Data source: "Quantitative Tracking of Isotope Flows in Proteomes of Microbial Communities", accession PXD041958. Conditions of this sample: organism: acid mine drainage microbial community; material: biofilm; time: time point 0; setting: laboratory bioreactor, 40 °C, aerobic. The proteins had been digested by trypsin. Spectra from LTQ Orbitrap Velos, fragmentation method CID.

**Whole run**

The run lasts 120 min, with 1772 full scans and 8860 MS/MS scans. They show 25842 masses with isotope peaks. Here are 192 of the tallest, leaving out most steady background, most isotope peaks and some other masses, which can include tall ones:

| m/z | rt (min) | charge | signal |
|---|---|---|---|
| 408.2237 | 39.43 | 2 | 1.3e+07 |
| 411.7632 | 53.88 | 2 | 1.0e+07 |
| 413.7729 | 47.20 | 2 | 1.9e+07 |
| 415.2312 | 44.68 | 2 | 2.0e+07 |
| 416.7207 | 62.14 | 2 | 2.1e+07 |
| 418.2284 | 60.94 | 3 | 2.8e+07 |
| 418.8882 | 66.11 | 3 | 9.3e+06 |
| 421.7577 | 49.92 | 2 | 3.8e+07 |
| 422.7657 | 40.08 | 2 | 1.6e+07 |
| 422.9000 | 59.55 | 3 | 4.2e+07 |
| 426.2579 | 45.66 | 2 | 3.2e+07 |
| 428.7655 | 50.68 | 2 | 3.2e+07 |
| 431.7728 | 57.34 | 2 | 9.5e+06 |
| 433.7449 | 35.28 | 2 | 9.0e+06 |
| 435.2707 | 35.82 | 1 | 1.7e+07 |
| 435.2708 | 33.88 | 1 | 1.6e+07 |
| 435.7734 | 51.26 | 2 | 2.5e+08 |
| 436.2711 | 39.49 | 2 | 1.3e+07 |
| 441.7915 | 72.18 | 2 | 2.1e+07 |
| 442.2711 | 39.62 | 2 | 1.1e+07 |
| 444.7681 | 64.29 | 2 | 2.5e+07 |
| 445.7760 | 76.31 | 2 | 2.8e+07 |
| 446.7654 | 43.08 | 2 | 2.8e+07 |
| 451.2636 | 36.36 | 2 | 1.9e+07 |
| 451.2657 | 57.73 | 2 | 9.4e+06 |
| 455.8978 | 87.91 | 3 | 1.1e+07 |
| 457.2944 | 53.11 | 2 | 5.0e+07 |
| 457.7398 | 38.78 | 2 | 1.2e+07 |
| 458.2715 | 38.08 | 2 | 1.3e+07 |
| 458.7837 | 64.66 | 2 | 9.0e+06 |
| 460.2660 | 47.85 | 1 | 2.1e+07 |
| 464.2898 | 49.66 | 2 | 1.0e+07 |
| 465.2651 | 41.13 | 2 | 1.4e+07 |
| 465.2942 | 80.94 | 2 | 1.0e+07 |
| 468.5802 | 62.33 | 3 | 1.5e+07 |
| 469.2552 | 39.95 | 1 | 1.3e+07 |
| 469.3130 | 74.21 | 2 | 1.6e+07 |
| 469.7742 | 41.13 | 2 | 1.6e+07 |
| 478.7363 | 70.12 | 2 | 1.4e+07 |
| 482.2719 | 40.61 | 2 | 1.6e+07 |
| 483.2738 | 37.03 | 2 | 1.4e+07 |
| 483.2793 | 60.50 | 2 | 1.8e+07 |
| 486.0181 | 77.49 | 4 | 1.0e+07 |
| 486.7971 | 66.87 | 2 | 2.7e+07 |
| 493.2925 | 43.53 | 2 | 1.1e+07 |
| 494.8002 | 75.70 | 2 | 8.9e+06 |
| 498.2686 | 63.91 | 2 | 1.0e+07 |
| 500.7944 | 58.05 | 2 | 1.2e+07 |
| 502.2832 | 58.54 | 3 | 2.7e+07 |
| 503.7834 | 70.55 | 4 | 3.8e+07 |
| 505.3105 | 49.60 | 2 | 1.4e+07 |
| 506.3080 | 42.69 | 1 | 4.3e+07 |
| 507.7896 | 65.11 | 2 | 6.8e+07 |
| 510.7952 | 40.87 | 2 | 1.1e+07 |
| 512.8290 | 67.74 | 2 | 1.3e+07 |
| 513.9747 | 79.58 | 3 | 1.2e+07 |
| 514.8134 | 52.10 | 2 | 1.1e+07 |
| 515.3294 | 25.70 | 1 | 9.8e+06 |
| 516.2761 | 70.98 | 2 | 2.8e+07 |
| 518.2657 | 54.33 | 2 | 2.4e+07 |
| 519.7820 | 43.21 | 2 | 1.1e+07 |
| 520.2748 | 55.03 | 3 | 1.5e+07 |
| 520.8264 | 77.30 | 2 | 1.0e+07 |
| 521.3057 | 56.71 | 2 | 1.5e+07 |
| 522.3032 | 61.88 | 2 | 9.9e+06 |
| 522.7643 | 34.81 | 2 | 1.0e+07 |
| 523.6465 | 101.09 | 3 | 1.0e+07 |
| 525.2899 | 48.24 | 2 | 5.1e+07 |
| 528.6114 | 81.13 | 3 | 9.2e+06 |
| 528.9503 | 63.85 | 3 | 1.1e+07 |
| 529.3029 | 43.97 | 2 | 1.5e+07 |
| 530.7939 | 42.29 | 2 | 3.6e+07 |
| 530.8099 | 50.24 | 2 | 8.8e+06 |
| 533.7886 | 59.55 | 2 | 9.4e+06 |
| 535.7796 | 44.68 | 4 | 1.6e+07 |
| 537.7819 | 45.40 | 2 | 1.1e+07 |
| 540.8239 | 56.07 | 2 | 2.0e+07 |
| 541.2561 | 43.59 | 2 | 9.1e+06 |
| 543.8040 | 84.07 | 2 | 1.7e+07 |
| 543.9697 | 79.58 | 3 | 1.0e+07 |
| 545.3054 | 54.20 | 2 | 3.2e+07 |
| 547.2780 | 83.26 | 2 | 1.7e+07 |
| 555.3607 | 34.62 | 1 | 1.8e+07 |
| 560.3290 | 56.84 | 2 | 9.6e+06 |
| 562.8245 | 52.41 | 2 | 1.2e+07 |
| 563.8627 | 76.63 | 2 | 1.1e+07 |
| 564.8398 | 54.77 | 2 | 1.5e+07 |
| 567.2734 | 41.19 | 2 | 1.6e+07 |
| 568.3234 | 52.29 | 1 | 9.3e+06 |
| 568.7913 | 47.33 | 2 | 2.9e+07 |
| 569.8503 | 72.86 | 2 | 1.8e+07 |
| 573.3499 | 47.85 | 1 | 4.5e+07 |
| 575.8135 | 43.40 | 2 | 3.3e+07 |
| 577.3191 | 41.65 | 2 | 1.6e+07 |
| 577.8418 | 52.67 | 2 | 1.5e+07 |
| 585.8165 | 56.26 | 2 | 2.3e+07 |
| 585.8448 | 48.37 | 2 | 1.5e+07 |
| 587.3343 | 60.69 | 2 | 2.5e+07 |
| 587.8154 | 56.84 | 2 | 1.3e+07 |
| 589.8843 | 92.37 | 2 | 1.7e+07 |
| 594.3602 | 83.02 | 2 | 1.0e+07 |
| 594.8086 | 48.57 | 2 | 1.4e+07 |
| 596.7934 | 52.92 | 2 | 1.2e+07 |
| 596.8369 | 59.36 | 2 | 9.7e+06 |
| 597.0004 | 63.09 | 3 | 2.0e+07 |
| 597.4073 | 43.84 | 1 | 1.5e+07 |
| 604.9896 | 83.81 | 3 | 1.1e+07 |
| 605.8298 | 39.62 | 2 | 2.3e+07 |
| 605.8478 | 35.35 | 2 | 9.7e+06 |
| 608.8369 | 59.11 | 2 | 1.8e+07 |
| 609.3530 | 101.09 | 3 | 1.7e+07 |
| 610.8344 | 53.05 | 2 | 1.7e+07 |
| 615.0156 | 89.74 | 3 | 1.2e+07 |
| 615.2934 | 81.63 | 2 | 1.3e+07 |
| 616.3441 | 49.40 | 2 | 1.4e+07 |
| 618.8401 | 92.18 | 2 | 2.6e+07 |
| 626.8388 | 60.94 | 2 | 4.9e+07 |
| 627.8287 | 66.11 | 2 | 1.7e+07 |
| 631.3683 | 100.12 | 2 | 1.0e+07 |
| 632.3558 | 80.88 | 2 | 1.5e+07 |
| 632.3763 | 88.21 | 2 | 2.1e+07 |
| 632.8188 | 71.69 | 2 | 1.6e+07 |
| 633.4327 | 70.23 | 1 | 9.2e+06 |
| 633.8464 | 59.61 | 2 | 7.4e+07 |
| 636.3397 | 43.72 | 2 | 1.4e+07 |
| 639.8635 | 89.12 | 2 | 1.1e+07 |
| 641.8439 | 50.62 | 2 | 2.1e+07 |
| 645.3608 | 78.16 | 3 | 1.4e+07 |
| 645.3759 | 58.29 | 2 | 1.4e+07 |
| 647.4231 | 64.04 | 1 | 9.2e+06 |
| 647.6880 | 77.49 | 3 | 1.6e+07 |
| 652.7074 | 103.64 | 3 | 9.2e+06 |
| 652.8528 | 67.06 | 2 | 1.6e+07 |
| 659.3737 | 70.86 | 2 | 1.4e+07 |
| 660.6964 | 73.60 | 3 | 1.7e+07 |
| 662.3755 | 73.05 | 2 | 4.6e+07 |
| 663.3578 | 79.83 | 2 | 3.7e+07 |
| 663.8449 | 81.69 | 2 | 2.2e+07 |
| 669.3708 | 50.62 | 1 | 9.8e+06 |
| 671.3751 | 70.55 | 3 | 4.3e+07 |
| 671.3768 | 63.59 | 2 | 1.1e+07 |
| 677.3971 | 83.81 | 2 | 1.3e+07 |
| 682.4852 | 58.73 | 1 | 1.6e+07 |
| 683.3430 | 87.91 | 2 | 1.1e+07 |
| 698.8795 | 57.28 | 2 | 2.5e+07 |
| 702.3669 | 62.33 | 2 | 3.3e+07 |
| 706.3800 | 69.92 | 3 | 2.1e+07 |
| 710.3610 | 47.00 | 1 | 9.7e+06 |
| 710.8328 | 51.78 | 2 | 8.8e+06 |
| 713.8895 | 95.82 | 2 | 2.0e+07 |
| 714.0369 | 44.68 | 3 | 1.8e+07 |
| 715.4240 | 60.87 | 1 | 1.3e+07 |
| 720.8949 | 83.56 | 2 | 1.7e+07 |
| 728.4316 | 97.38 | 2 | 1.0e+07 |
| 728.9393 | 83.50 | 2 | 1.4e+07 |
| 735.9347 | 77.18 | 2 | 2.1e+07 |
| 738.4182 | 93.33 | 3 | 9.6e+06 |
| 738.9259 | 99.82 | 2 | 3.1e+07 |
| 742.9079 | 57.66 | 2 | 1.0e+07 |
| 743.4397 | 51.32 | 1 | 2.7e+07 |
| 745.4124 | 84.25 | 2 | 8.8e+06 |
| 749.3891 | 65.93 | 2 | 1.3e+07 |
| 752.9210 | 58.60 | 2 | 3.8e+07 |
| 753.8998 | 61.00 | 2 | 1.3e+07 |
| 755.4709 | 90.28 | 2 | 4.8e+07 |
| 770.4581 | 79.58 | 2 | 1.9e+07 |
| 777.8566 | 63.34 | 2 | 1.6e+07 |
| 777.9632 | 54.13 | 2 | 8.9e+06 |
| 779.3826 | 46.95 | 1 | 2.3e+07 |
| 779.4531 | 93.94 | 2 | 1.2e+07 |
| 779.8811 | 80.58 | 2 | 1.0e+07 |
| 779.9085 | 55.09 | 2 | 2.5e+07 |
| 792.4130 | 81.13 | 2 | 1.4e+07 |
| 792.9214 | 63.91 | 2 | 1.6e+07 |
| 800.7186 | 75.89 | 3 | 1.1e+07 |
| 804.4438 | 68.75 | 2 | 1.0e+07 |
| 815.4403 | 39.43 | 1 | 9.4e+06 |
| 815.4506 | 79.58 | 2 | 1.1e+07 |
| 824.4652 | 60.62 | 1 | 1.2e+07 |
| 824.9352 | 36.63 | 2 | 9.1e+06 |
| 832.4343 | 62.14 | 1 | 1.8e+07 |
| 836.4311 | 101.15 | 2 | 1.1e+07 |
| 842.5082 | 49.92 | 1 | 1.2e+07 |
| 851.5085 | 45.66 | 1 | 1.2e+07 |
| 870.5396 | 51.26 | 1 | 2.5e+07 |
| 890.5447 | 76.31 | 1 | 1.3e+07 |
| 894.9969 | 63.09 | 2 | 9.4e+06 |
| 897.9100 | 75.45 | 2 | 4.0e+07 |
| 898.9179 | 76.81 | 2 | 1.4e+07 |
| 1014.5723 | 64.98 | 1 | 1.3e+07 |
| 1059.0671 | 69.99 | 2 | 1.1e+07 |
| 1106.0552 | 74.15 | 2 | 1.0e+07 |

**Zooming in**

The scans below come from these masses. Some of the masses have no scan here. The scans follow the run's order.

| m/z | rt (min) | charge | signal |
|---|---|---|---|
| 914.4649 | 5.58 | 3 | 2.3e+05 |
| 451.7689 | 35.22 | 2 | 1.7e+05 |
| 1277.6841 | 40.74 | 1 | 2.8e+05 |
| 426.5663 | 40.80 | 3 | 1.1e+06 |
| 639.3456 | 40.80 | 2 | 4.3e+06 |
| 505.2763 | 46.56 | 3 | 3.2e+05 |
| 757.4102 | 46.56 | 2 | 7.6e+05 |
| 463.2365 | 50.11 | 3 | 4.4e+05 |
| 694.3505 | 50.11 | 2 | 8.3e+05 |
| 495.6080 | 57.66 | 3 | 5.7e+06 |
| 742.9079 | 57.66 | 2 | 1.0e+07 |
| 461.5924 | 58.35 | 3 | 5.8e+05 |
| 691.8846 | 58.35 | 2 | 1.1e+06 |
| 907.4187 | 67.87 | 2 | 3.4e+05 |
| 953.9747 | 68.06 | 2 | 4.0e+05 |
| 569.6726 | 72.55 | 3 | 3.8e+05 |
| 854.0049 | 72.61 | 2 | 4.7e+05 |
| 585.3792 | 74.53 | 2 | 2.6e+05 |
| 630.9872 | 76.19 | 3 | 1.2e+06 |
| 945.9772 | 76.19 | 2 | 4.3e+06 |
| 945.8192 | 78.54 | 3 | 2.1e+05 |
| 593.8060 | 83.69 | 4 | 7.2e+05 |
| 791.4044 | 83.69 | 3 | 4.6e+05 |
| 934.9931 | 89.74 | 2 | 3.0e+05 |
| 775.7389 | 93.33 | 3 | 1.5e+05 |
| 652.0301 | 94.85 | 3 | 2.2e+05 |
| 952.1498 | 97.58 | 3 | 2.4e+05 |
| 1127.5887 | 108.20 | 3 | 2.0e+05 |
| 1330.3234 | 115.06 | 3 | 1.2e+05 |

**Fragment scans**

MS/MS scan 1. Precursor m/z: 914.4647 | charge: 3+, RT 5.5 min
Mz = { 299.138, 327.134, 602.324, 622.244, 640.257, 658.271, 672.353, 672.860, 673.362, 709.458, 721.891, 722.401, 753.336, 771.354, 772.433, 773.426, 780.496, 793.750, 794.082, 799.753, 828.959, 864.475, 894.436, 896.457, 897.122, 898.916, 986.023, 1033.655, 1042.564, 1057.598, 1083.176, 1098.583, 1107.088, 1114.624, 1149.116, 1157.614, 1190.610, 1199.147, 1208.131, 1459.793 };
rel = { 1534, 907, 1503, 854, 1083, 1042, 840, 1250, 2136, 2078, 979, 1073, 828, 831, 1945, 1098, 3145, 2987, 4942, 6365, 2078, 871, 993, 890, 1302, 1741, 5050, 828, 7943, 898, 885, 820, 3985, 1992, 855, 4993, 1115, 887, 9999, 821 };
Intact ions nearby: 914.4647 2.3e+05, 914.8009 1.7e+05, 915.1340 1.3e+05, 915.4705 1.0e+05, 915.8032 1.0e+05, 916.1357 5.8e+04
Proposed sequence: YYTTELENATIVAIRDWMPN(+0.98)VLK [likely, 75%]
Marked peaks:
m/z 299.138: a2+
m/z 327.134: b2+
m/z 640.257: b5-H2O+
m/z 658.271: b5+
m/z 672.353: y11++
m/z 672.860: y11++ isotope
m/z 721.891: y12++
m/z 753.336: b6-H2O+
m/z 771.354: b6+
m/z 828.959: y14++
m/z 864.475: y15++
m/z 986.023: y17++
m/z 1042.564: y18++
m/z 1098.583: y19-NH3++
m/z 1107.088: y19++
m/z 1157.614: y20++
m/z 1208.131: y21++

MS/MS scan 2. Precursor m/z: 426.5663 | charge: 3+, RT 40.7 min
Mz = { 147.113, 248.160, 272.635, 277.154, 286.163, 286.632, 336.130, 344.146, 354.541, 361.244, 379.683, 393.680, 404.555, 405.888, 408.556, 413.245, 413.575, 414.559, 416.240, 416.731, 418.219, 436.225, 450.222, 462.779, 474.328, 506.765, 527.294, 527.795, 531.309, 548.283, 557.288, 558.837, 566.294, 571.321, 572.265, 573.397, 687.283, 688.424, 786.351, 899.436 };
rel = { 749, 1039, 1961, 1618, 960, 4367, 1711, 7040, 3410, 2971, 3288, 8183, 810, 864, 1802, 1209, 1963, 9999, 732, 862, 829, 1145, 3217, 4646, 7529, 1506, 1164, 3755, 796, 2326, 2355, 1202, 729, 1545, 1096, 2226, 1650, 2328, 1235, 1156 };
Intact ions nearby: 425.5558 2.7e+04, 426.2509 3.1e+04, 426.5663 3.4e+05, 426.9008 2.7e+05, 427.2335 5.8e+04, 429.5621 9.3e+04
Proposed sequence: ESHVHDVIITK [near certain, 99%]
Marked peaks:
m/z 147.113: y1+
m/z 248.160: y2+
m/z 286.632: b5-H2O++
m/z 336.130: b3-H2O+
m/z 344.146: b6-H2O++
m/z 354.541: y9+++
m/z 361.244: y3+
m/z 393.680: b7-H2O++
m/z 413.245: y7++
m/z 450.222: b8-H2O++
m/z 462.779: y8++
m/z 474.328: y4+
m/z 506.765: b9-H2O++
m/z 531.309: y9++
m/z 557.288: b10-H2O++
m/z 566.294: b10++
m/z 573.397: y5+
m/z 687.283: b6-H2O+
m/z 688.424: y6+
m/z 786.351: b7-H2O+
m/z 899.436: b8-H2O+

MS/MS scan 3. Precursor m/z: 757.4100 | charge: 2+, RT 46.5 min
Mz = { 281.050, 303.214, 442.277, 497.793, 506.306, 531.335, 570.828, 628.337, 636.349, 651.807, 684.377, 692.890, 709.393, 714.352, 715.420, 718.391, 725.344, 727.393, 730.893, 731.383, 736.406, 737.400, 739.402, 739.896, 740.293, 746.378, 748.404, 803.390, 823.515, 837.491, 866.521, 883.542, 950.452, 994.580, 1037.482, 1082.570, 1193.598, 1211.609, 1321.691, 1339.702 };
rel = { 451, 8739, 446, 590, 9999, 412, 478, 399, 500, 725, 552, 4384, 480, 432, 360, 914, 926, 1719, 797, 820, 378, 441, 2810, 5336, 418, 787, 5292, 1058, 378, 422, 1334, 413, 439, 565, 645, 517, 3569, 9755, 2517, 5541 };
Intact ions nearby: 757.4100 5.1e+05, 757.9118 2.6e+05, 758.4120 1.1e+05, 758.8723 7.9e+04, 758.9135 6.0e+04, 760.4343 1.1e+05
Proposed sequence: Q(+0.98)LMEGAPVRVEKR [near certain, 99%]
Marked peaks:
m/z 303.214: y2+
m/z 442.277: y7++
m/z 497.793: y9-NH3++
m/z 506.306: y9++
m/z 570.828: y10++
m/z 636.349: y11++
m/z 684.377: y12-NH3++
m/z 692.890: y12++
m/z 748.404: parent-H2O++
m/z 866.521: y7-NH3+
m/z 883.542: y7+
m/z 994.580: y9-NH3+
m/z 1082.570: b10+
m/z 1193.598: b11-H2O+
m/z 1211.609: b11+
m/z 1321.691: b12-H2O+
m/z 1339.702: b12+

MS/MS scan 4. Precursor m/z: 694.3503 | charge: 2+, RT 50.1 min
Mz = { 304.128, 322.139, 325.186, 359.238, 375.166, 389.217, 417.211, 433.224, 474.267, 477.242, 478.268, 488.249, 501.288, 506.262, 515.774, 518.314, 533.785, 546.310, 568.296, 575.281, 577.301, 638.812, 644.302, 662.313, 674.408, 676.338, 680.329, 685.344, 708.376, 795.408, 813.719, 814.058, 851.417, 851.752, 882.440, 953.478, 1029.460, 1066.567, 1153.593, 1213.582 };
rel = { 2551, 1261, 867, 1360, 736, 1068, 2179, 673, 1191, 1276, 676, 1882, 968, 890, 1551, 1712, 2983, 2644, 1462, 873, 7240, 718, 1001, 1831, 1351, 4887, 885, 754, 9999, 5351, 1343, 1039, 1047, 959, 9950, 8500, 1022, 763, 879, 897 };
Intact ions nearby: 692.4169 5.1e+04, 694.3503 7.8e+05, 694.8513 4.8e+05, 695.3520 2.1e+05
Proposed sequence: AYSIASSPHDLAR [near certain, 99%]
Marked peaks:
m/z 304.128: b3-H2O+
m/z 322.139: b3+
m/z 359.238: y3+
m/z 417.211: b4-H2O+
m/z 474.267: y4+
m/z 477.242: y9++
m/z 478.268: a5+
m/z 488.249: b5-H2O+
m/z 506.262: b5+
m/z 533.785: y10++
m/z 568.296: y11-H2O++
m/z 575.281: b6-H2O+
m/z 577.301: y11++
m/z 662.313: b7-H2O+
m/z 680.329: b7+
m/z 685.344: parent-H2O++
m/z 708.376: y6+
m/z 795.408: y7+
m/z 882.440: y8+
m/z 953.478: y9+
m/z 1029.460: b10+
m/z 1066.567: y10+
m/z 1153.593: y11+
m/z 1213.582: b12+

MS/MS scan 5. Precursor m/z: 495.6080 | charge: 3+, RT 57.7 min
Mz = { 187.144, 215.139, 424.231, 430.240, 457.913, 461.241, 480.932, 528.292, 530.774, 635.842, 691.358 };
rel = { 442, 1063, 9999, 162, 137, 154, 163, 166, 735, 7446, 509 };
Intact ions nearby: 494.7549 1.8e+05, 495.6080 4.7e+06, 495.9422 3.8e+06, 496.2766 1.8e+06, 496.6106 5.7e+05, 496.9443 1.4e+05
Proposed sequence: ITPLPEKFESAPR [very likely, 90%]
Marked peaks:
m/z 187.144: a2+
m/z 215.139: b2+
m/z 424.231: y11+++
m/z 430.240: y4+
m/z 457.913: y12+++
m/z 528.292: b9++
m/z 530.774: y9++
m/z 635.842: y11++

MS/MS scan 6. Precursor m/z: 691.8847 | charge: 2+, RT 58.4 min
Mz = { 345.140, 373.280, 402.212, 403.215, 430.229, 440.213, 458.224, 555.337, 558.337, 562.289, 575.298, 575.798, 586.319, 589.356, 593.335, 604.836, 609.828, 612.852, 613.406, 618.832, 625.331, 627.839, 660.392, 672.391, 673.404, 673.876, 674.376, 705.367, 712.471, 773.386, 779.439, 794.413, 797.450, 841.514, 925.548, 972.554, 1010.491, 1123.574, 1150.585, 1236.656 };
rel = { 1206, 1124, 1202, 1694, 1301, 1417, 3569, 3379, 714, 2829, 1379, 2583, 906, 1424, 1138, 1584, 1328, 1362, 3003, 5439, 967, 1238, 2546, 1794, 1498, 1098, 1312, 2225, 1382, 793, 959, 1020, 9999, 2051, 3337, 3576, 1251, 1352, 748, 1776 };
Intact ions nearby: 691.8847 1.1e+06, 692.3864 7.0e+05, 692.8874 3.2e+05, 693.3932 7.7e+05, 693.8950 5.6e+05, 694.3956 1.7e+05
Proposed sequence: ASDALKHASELLK [near certain, 99%]
Marked peaks:
m/z 345.140: b4+
m/z 373.280: y3+
m/z 430.229: a5+
m/z 440.213: b5-H2O+
m/z 458.224: b5+
m/z 555.337: y10++
m/z 562.289: b11++
m/z 586.319: b6+
m/z 589.356: y5+
m/z 609.828: b12-H2O++
m/z 612.852: y11++
m/z 618.832: b12++
m/z 660.392: y6+
m/z 705.367: b7-H2O+
m/z 779.439: y7-H2O+
m/z 794.413: b8+
m/z 797.450: y7+
m/z 925.548: y8+
m/z 1010.491: b10+
m/z 1123.574: b11+
m/z 1236.656: b12+

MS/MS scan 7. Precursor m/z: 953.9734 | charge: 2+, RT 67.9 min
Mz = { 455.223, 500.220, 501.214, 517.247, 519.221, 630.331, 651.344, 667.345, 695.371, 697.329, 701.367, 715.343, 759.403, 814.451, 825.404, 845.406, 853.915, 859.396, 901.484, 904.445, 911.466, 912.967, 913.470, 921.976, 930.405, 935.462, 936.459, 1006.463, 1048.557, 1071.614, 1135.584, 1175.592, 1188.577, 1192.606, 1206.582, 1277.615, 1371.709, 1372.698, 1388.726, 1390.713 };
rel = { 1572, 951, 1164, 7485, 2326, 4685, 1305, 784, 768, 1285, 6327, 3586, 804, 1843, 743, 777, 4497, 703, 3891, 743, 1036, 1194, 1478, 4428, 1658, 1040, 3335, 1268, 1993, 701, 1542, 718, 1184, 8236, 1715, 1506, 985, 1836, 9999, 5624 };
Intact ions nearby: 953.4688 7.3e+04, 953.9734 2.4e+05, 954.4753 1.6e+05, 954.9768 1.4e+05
Proposed sequence: VTGGGM(+15.99)PVGSFSLAINNNR [near certain, 99%]
Marked peaks:
m/z 455.223: b6-CH4SO+
m/z 500.220: y4-NH3+
m/z 501.214: b6-H2O+
m/z 517.247: y4+
m/z 519.221: b6+
m/z 630.331: y5+
m/z 651.344: b8-CH4SO+
m/z 697.329: b8-H2O+
m/z 701.367: y6+
m/z 715.343: b8+
m/z 814.451: y7+
m/z 825.404: y16++
m/z 845.406: y17-NH3++
m/z 853.915: y17++
m/z 859.396: b10+
m/z 901.484: y8+
m/z 904.445: y18++
m/z 921.976: parent-CH4SO++
m/z 1006.463: b11+
m/z 1048.557: y9+
m/z 1135.584: y10+
m/z 1188.577: b13-H2O+
m/z 1192.606: y11+
m/z 1206.582: b13+
m/z 1277.615: b14+
m/z 1371.709: y13-NH3+
m/z 1372.698: b15-H2O+
m/z 1388.726: y13+
m/z 1390.713: b15+

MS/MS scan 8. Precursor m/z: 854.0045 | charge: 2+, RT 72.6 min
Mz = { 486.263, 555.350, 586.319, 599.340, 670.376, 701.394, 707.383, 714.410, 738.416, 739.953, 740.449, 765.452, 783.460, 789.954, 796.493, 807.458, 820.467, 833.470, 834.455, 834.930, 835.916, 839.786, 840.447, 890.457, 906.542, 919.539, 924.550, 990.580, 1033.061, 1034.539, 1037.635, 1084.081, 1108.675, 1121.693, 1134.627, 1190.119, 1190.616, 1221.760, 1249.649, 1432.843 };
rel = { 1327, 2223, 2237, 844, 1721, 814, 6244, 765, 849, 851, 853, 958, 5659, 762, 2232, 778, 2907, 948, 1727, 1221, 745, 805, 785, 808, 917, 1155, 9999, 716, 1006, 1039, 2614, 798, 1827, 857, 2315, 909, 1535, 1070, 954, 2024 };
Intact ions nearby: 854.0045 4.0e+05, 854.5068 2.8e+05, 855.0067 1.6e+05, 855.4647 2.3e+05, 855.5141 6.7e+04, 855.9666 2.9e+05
Proposed sequence: DLKELALPLKPVDAGK [near certain, 99%]
Marked peaks:
m/z 586.319: y6+
m/z 599.340: b5+
m/z 670.376: b6+
m/z 714.410: y7+
m/z 739.953: y14++
m/z 740.449: y14++ isotope
m/z 765.452: b7-H2O+
m/z 783.460: b7+
m/z 796.493: y15++
m/z 906.542: y9-H2O+
m/z 924.550: y9+
m/z 1037.635: y10+
m/z 1108.675: y11+
m/z 1121.693: b10+
m/z 1221.760: y12+
m/z 1432.843: b13+

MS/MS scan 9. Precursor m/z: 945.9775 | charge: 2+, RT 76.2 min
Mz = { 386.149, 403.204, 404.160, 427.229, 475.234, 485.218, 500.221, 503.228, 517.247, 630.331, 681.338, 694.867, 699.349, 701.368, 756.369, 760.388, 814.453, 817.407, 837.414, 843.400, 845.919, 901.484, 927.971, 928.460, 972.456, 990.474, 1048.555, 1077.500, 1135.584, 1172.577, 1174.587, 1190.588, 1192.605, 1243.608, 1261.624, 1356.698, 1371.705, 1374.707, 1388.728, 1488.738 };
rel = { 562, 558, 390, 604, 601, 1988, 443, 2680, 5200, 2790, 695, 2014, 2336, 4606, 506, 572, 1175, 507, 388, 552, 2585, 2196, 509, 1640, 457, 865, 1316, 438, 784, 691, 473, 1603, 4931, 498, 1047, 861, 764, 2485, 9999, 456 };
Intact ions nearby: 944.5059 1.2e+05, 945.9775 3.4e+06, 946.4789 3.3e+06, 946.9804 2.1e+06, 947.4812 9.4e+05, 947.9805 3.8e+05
Relative to scan 7, this peptide measures about 15.99 Da lighter. The peaks in common include scan 7's y5+, y6+, y7+, y8+, y9+, y10+, y11+ and y13+. Moved by the same mass: scan 7's b6+ to 503.228, b8+ to 699.349, b10+ to 843.400, b11+ to 990.474, b13+ to 1190.588.
Proposed sequence: VTGGGMPVGSFSLAINNNR [near certain, 99%]
Marked peaks:
m/z 403.204: y3+
m/z 475.234: a6+
m/z 485.218: b6-H2O+
m/z 500.221: y4-NH3+
m/z 503.228: b6+
m/z 517.247: y4+
m/z 630.331: y5+
m/z 681.338: b8-H2O+
m/z 694.867: y13++
m/z 699.349: b8+
m/z 701.368: y6+
m/z 756.369: b9+
m/z 760.388: y14++
m/z 814.453: y7+
m/z 817.407: y16++
m/z 837.414: y17-NH3++
m/z 843.400: b10+
m/z 845.919: y17++
m/z 901.484: y8+
m/z 972.456: b11-H2O+
m/z 990.474: b11+
m/z 1048.555: y9+
m/z 1077.500: b12+
m/z 1135.584: y10+
m/z 1172.577: b13-H2O+
m/z 1174.587: y11-H2O+
m/z 1190.588: b13+
m/z 1192.605: y11+
m/z 1243.608: b14-H2O+
m/z 1261.624: b14+
m/z 1356.698: b15-H2O+
m/z 1371.705: y13-NH3+
m/z 1374.707: b15+
m/z 1388.728: y13+
m/z 1488.738: b16+

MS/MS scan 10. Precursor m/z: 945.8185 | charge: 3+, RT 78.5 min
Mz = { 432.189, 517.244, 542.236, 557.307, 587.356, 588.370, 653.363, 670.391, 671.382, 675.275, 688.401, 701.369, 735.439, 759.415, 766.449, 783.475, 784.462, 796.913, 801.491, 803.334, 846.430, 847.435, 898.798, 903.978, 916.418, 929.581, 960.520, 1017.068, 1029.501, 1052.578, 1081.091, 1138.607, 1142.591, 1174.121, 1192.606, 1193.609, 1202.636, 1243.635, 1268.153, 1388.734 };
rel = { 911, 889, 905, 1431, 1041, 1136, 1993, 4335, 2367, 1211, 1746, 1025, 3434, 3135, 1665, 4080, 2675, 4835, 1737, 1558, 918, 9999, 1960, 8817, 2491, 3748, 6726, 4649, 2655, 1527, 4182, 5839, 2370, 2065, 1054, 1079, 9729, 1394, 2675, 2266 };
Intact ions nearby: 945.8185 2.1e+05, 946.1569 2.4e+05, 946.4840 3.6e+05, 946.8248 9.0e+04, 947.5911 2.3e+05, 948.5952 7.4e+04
Proposed sequence: AASAMGADGALIITPYYNRPTQEGLVR [very likely, 90%]
Marked peaks:
m/z 432.189: b5+
m/z 542.236: b7-H2O+
m/z 675.275: b8+
m/z 796.913: y13++
m/z 803.334: b10+
m/z 847.435: y14++
m/z 903.978: y15++
m/z 916.418: b11+
m/z 960.520: y16++
m/z 1017.068: y17++
m/z 1029.501: b12+
m/z 1052.578: y18++
m/z 1081.091: y19++
m/z 1138.607: y20++
m/z 1142.591: b13+
m/z 1174.121: y21++
m/z 1202.636: y22++
m/z 1243.635: b14+
m/z 1268.153: y23++

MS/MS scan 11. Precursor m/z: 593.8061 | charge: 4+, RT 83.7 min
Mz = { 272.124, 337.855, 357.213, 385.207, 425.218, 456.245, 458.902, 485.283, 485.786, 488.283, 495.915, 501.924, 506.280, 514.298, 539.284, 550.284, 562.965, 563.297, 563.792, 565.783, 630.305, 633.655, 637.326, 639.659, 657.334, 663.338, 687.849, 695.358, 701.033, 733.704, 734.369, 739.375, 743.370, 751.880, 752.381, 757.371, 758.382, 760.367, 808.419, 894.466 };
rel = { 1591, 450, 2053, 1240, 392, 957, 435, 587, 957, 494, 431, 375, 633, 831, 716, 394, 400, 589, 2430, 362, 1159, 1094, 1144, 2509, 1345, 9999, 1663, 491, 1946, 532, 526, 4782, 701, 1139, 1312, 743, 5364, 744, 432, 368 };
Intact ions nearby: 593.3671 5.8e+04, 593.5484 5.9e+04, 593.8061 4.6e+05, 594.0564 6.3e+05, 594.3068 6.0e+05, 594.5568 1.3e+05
Proposed sequence: VGDIAETAIQTFN(+0.98)GNKVHLGMR [very likely, 95%]
Marked peaks:
m/z 272.124: b3+
m/z 337.855: y9+++
m/z 357.213: a4+
m/z 385.207: b4+
m/z 425.218: y11+++
m/z 456.245: b5+
m/z 458.902: y12+++
m/z 506.280: y9++
m/z 539.284: y14+++
m/z 562.965: y15+++
m/z 563.297: y15+++ isotope
m/z 563.792: y10++
m/z 637.326: y11++
m/z 639.659: y17+++
m/z 663.338: y18+++
m/z 687.849: y12++
m/z 695.358: y6-NH3+
m/z 701.033: y19+++
m/z 739.375: y20+++
m/z 743.370: y13-NH3++
m/z 751.880: y13++
m/z 752.381: y13++ isotope
m/z 757.371: b8+
m/z 758.382: y21+++
m/z 808.419: y14++
m/z 894.466: y16++

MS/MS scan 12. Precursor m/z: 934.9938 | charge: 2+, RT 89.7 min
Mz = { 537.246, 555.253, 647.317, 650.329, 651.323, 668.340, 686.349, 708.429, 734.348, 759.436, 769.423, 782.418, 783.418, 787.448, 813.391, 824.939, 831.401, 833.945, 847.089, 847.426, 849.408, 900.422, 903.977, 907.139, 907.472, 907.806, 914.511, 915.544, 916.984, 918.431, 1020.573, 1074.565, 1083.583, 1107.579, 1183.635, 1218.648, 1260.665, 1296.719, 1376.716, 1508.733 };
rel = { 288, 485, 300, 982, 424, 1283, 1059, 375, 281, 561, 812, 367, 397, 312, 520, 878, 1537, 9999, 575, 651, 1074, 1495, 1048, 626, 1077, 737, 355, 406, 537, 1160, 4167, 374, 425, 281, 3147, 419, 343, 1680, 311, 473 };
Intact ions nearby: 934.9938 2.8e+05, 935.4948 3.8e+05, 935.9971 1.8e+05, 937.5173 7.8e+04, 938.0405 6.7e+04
Proposed sequence: TTPSWLYSPGATFVTIK [very likely, 90%]
Marked peaks:
m/z 555.253: b5-H2O+
m/z 647.317: int(PSWLY)
m/z 668.340: b6-H2O+
m/z 686.349: b6+
m/z 708.429: y6+
m/z 734.348: int(PSWLYS)
m/z 824.939: y15-H2O++
m/z 831.401: b7-H2O+
m/z 833.945: y15++
m/z 849.408: b7+
m/z 918.431: b8-H2O+
m/z 1020.573: y10+
m/z 1183.635: y11+
m/z 1296.719: y12+
m/z 1508.733: b14+

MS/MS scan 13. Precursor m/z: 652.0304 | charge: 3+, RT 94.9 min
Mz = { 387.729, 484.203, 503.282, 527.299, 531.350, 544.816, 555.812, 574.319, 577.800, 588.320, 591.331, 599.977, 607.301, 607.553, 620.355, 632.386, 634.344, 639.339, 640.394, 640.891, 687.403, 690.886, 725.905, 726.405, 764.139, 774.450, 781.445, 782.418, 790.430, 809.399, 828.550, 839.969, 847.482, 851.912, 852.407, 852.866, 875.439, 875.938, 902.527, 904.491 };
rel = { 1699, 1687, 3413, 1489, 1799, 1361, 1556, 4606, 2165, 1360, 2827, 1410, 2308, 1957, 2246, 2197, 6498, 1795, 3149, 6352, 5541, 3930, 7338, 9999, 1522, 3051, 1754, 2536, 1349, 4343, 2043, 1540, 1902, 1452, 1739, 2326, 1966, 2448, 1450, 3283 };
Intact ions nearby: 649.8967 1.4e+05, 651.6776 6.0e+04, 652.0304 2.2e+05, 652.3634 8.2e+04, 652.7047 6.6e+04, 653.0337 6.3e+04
Proposed sequence: KIPSQ(+0.98)DLEELLIAQVEK [toss-up, 50%]
Marked peaks:
m/z 503.282: y4+
m/z 574.319: y5+
m/z 577.800: b10++
m/z 634.344: b11++
m/z 687.403: y6+
m/z 690.886: b12++
m/z 726.405: b13++
m/z 790.430: b14++
m/z 839.969: b15++
m/z 904.491: b16++

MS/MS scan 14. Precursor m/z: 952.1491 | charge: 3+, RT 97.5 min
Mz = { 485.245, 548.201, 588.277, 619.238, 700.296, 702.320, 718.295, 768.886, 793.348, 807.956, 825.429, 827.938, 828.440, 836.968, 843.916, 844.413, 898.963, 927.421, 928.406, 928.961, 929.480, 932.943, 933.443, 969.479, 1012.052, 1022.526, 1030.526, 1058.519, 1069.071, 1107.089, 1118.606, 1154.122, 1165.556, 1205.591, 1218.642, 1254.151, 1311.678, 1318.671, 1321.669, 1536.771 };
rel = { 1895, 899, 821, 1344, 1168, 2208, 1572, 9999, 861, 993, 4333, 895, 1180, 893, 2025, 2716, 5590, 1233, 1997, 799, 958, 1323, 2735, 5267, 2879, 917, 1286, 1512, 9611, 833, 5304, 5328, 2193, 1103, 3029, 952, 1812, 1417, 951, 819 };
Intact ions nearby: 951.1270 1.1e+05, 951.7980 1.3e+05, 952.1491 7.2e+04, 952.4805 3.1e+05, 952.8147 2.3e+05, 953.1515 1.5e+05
Proposed sequence: MTDAEAVNIIFLPGFSTADKVTDVSGR [very likely, 90%]
Marked peaks:
m/z 548.201: b5+
m/z 619.238: b6+
m/z 700.296: b7-H2O+
m/z 768.886: y15++
m/z 825.429: y16++
m/z 898.963: y17++
m/z 927.421: b9-H2O+
m/z 928.406: b9-NH3+
m/z 1012.052: y19++
m/z 1030.526: y10-NH3+
m/z 1058.519: b10+
m/z 1069.071: y20++
m/z 1118.606: y21++
m/z 1154.122: y22++
m/z 1205.591: b11+
m/z 1218.642: y23++
m/z 1254.151: y24++
m/z 1311.678: y25++
m/z 1318.671: b12+
m/z 1536.771: y15+

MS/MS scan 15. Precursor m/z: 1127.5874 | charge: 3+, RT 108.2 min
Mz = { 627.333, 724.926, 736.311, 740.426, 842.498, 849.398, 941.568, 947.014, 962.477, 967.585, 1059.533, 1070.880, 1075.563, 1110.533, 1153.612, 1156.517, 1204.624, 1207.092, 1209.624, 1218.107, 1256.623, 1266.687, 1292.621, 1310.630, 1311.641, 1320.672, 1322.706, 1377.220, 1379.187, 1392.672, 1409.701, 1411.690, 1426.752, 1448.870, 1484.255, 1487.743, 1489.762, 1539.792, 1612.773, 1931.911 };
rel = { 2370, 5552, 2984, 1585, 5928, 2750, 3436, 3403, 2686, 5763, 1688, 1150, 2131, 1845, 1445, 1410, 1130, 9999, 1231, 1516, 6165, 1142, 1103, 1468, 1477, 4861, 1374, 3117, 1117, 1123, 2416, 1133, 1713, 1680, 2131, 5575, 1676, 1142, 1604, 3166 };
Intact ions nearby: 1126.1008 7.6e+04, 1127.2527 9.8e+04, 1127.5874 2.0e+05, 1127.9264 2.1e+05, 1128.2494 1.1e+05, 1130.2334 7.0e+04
Proposed sequence: unidentified

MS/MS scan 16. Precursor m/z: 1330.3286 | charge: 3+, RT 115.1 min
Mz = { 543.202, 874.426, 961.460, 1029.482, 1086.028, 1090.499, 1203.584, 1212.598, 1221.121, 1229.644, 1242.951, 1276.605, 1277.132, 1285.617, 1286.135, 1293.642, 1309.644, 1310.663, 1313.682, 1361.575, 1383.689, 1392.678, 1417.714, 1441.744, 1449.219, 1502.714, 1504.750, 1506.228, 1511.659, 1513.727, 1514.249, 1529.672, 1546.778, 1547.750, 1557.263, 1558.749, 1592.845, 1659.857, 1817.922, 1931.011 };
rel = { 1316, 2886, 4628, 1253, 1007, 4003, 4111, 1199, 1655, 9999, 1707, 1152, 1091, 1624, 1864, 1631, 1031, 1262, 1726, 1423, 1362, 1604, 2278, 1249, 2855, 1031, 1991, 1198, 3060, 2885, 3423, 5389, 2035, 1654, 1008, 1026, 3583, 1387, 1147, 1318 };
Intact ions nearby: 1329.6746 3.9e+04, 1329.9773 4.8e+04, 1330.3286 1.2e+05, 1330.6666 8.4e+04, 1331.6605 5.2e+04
Proposed sequence: EMPSNEDGMTRIPAPPPHVLSALETLLESGAEDDVLR via the M+2 peak [very likely, 90%]
Marked peaks:
m/z 543.202: int(PSNED)
m/z 874.426: y8+
m/z 961.460: y9+
m/z 1090.499: y10+
m/z 1203.584: y11+
m/z 1212.598: b23-NH3++
m/z 1221.121: b23++
m/z 1229.644: y23++
m/z 1242.951: y35+++
m/z 1276.605: b24-H2O++
m/z 1277.132: b24-NH3++
m/z 1285.617: b24++
m/z 1313.682: y25++
m/z 1361.575: b12+
m/z 1383.689: b26-H2O++
m/z 1392.678: b26++
m/z 1417.714: y13+
m/z 1449.219: b27++
m/z 1504.750: b28-H2O++
m/z 1511.659: b14-H2O+
m/z 1513.727: b28++
m/z 1529.672: b14+
m/z 1546.778: y14+
m/z 1557.263: b29++
m/z 1592.845: y30++
m/z 1659.857: y15+
m/z 1817.922: y17+
m/z 1931.011: y18+

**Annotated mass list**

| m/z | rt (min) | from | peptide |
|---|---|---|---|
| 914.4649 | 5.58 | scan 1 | YYTTELENATIVAIRDWMPN(+0.98)VLK (uncertain) |
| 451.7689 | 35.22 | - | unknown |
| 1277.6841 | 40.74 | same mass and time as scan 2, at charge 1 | ESHVHDVIITK |
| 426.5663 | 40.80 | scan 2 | ESHVHDVIITK |
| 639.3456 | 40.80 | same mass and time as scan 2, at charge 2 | ESHVHDVIITK |
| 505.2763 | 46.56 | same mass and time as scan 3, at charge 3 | Q(+0.98)LMEGAPVRVEKR |
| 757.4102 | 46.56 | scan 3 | Q(+0.98)LMEGAPVRVEKR |
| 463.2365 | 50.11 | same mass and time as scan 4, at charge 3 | AYSIASSPHDLAR |
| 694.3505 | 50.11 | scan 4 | AYSIASSPHDLAR |
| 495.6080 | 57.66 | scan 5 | ITPLPEKFESAPR |
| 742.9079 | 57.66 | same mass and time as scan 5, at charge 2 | ITPLPEKFESAPR |
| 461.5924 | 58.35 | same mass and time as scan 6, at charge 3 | ASDALKHASELLK |
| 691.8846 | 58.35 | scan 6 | ASDALKHASELLK |
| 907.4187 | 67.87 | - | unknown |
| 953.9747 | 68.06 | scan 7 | VTGGGM(+15.99)PVGSFSLAINNNR |
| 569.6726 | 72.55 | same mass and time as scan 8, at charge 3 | DLKELALPLKPVDAGK |
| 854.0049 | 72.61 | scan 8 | DLKELALPLKPVDAGK |
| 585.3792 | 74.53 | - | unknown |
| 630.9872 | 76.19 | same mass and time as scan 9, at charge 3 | VTGGGMPVGSFSLAINNNR |
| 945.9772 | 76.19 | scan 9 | VTGGGMPVGSFSLAINNNR |
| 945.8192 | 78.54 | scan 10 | AASAMGADGALIITPYYNRPTQEGLVR |
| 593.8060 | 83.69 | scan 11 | VGDIAETAIQTFN(+0.98)GNKVHLGMR |
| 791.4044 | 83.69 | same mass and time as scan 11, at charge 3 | VGDIAETAIQTFN(+0.98)GNKVHLGMR |
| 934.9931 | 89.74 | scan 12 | TTPSWLYSPGATFVTIK |
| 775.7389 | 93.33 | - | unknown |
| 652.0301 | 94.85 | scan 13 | KIPSQ(+0.98)DLEELLIAQVEK (uncertain) |
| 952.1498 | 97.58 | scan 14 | MTDAEAVNIIFLPGFSTADKVTDVSGR |
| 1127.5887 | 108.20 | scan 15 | unknown |
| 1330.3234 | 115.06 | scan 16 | EMPSNEDGMTRIPAPPPHVLSALETLLESGAEDDVLR via the M+2 peak |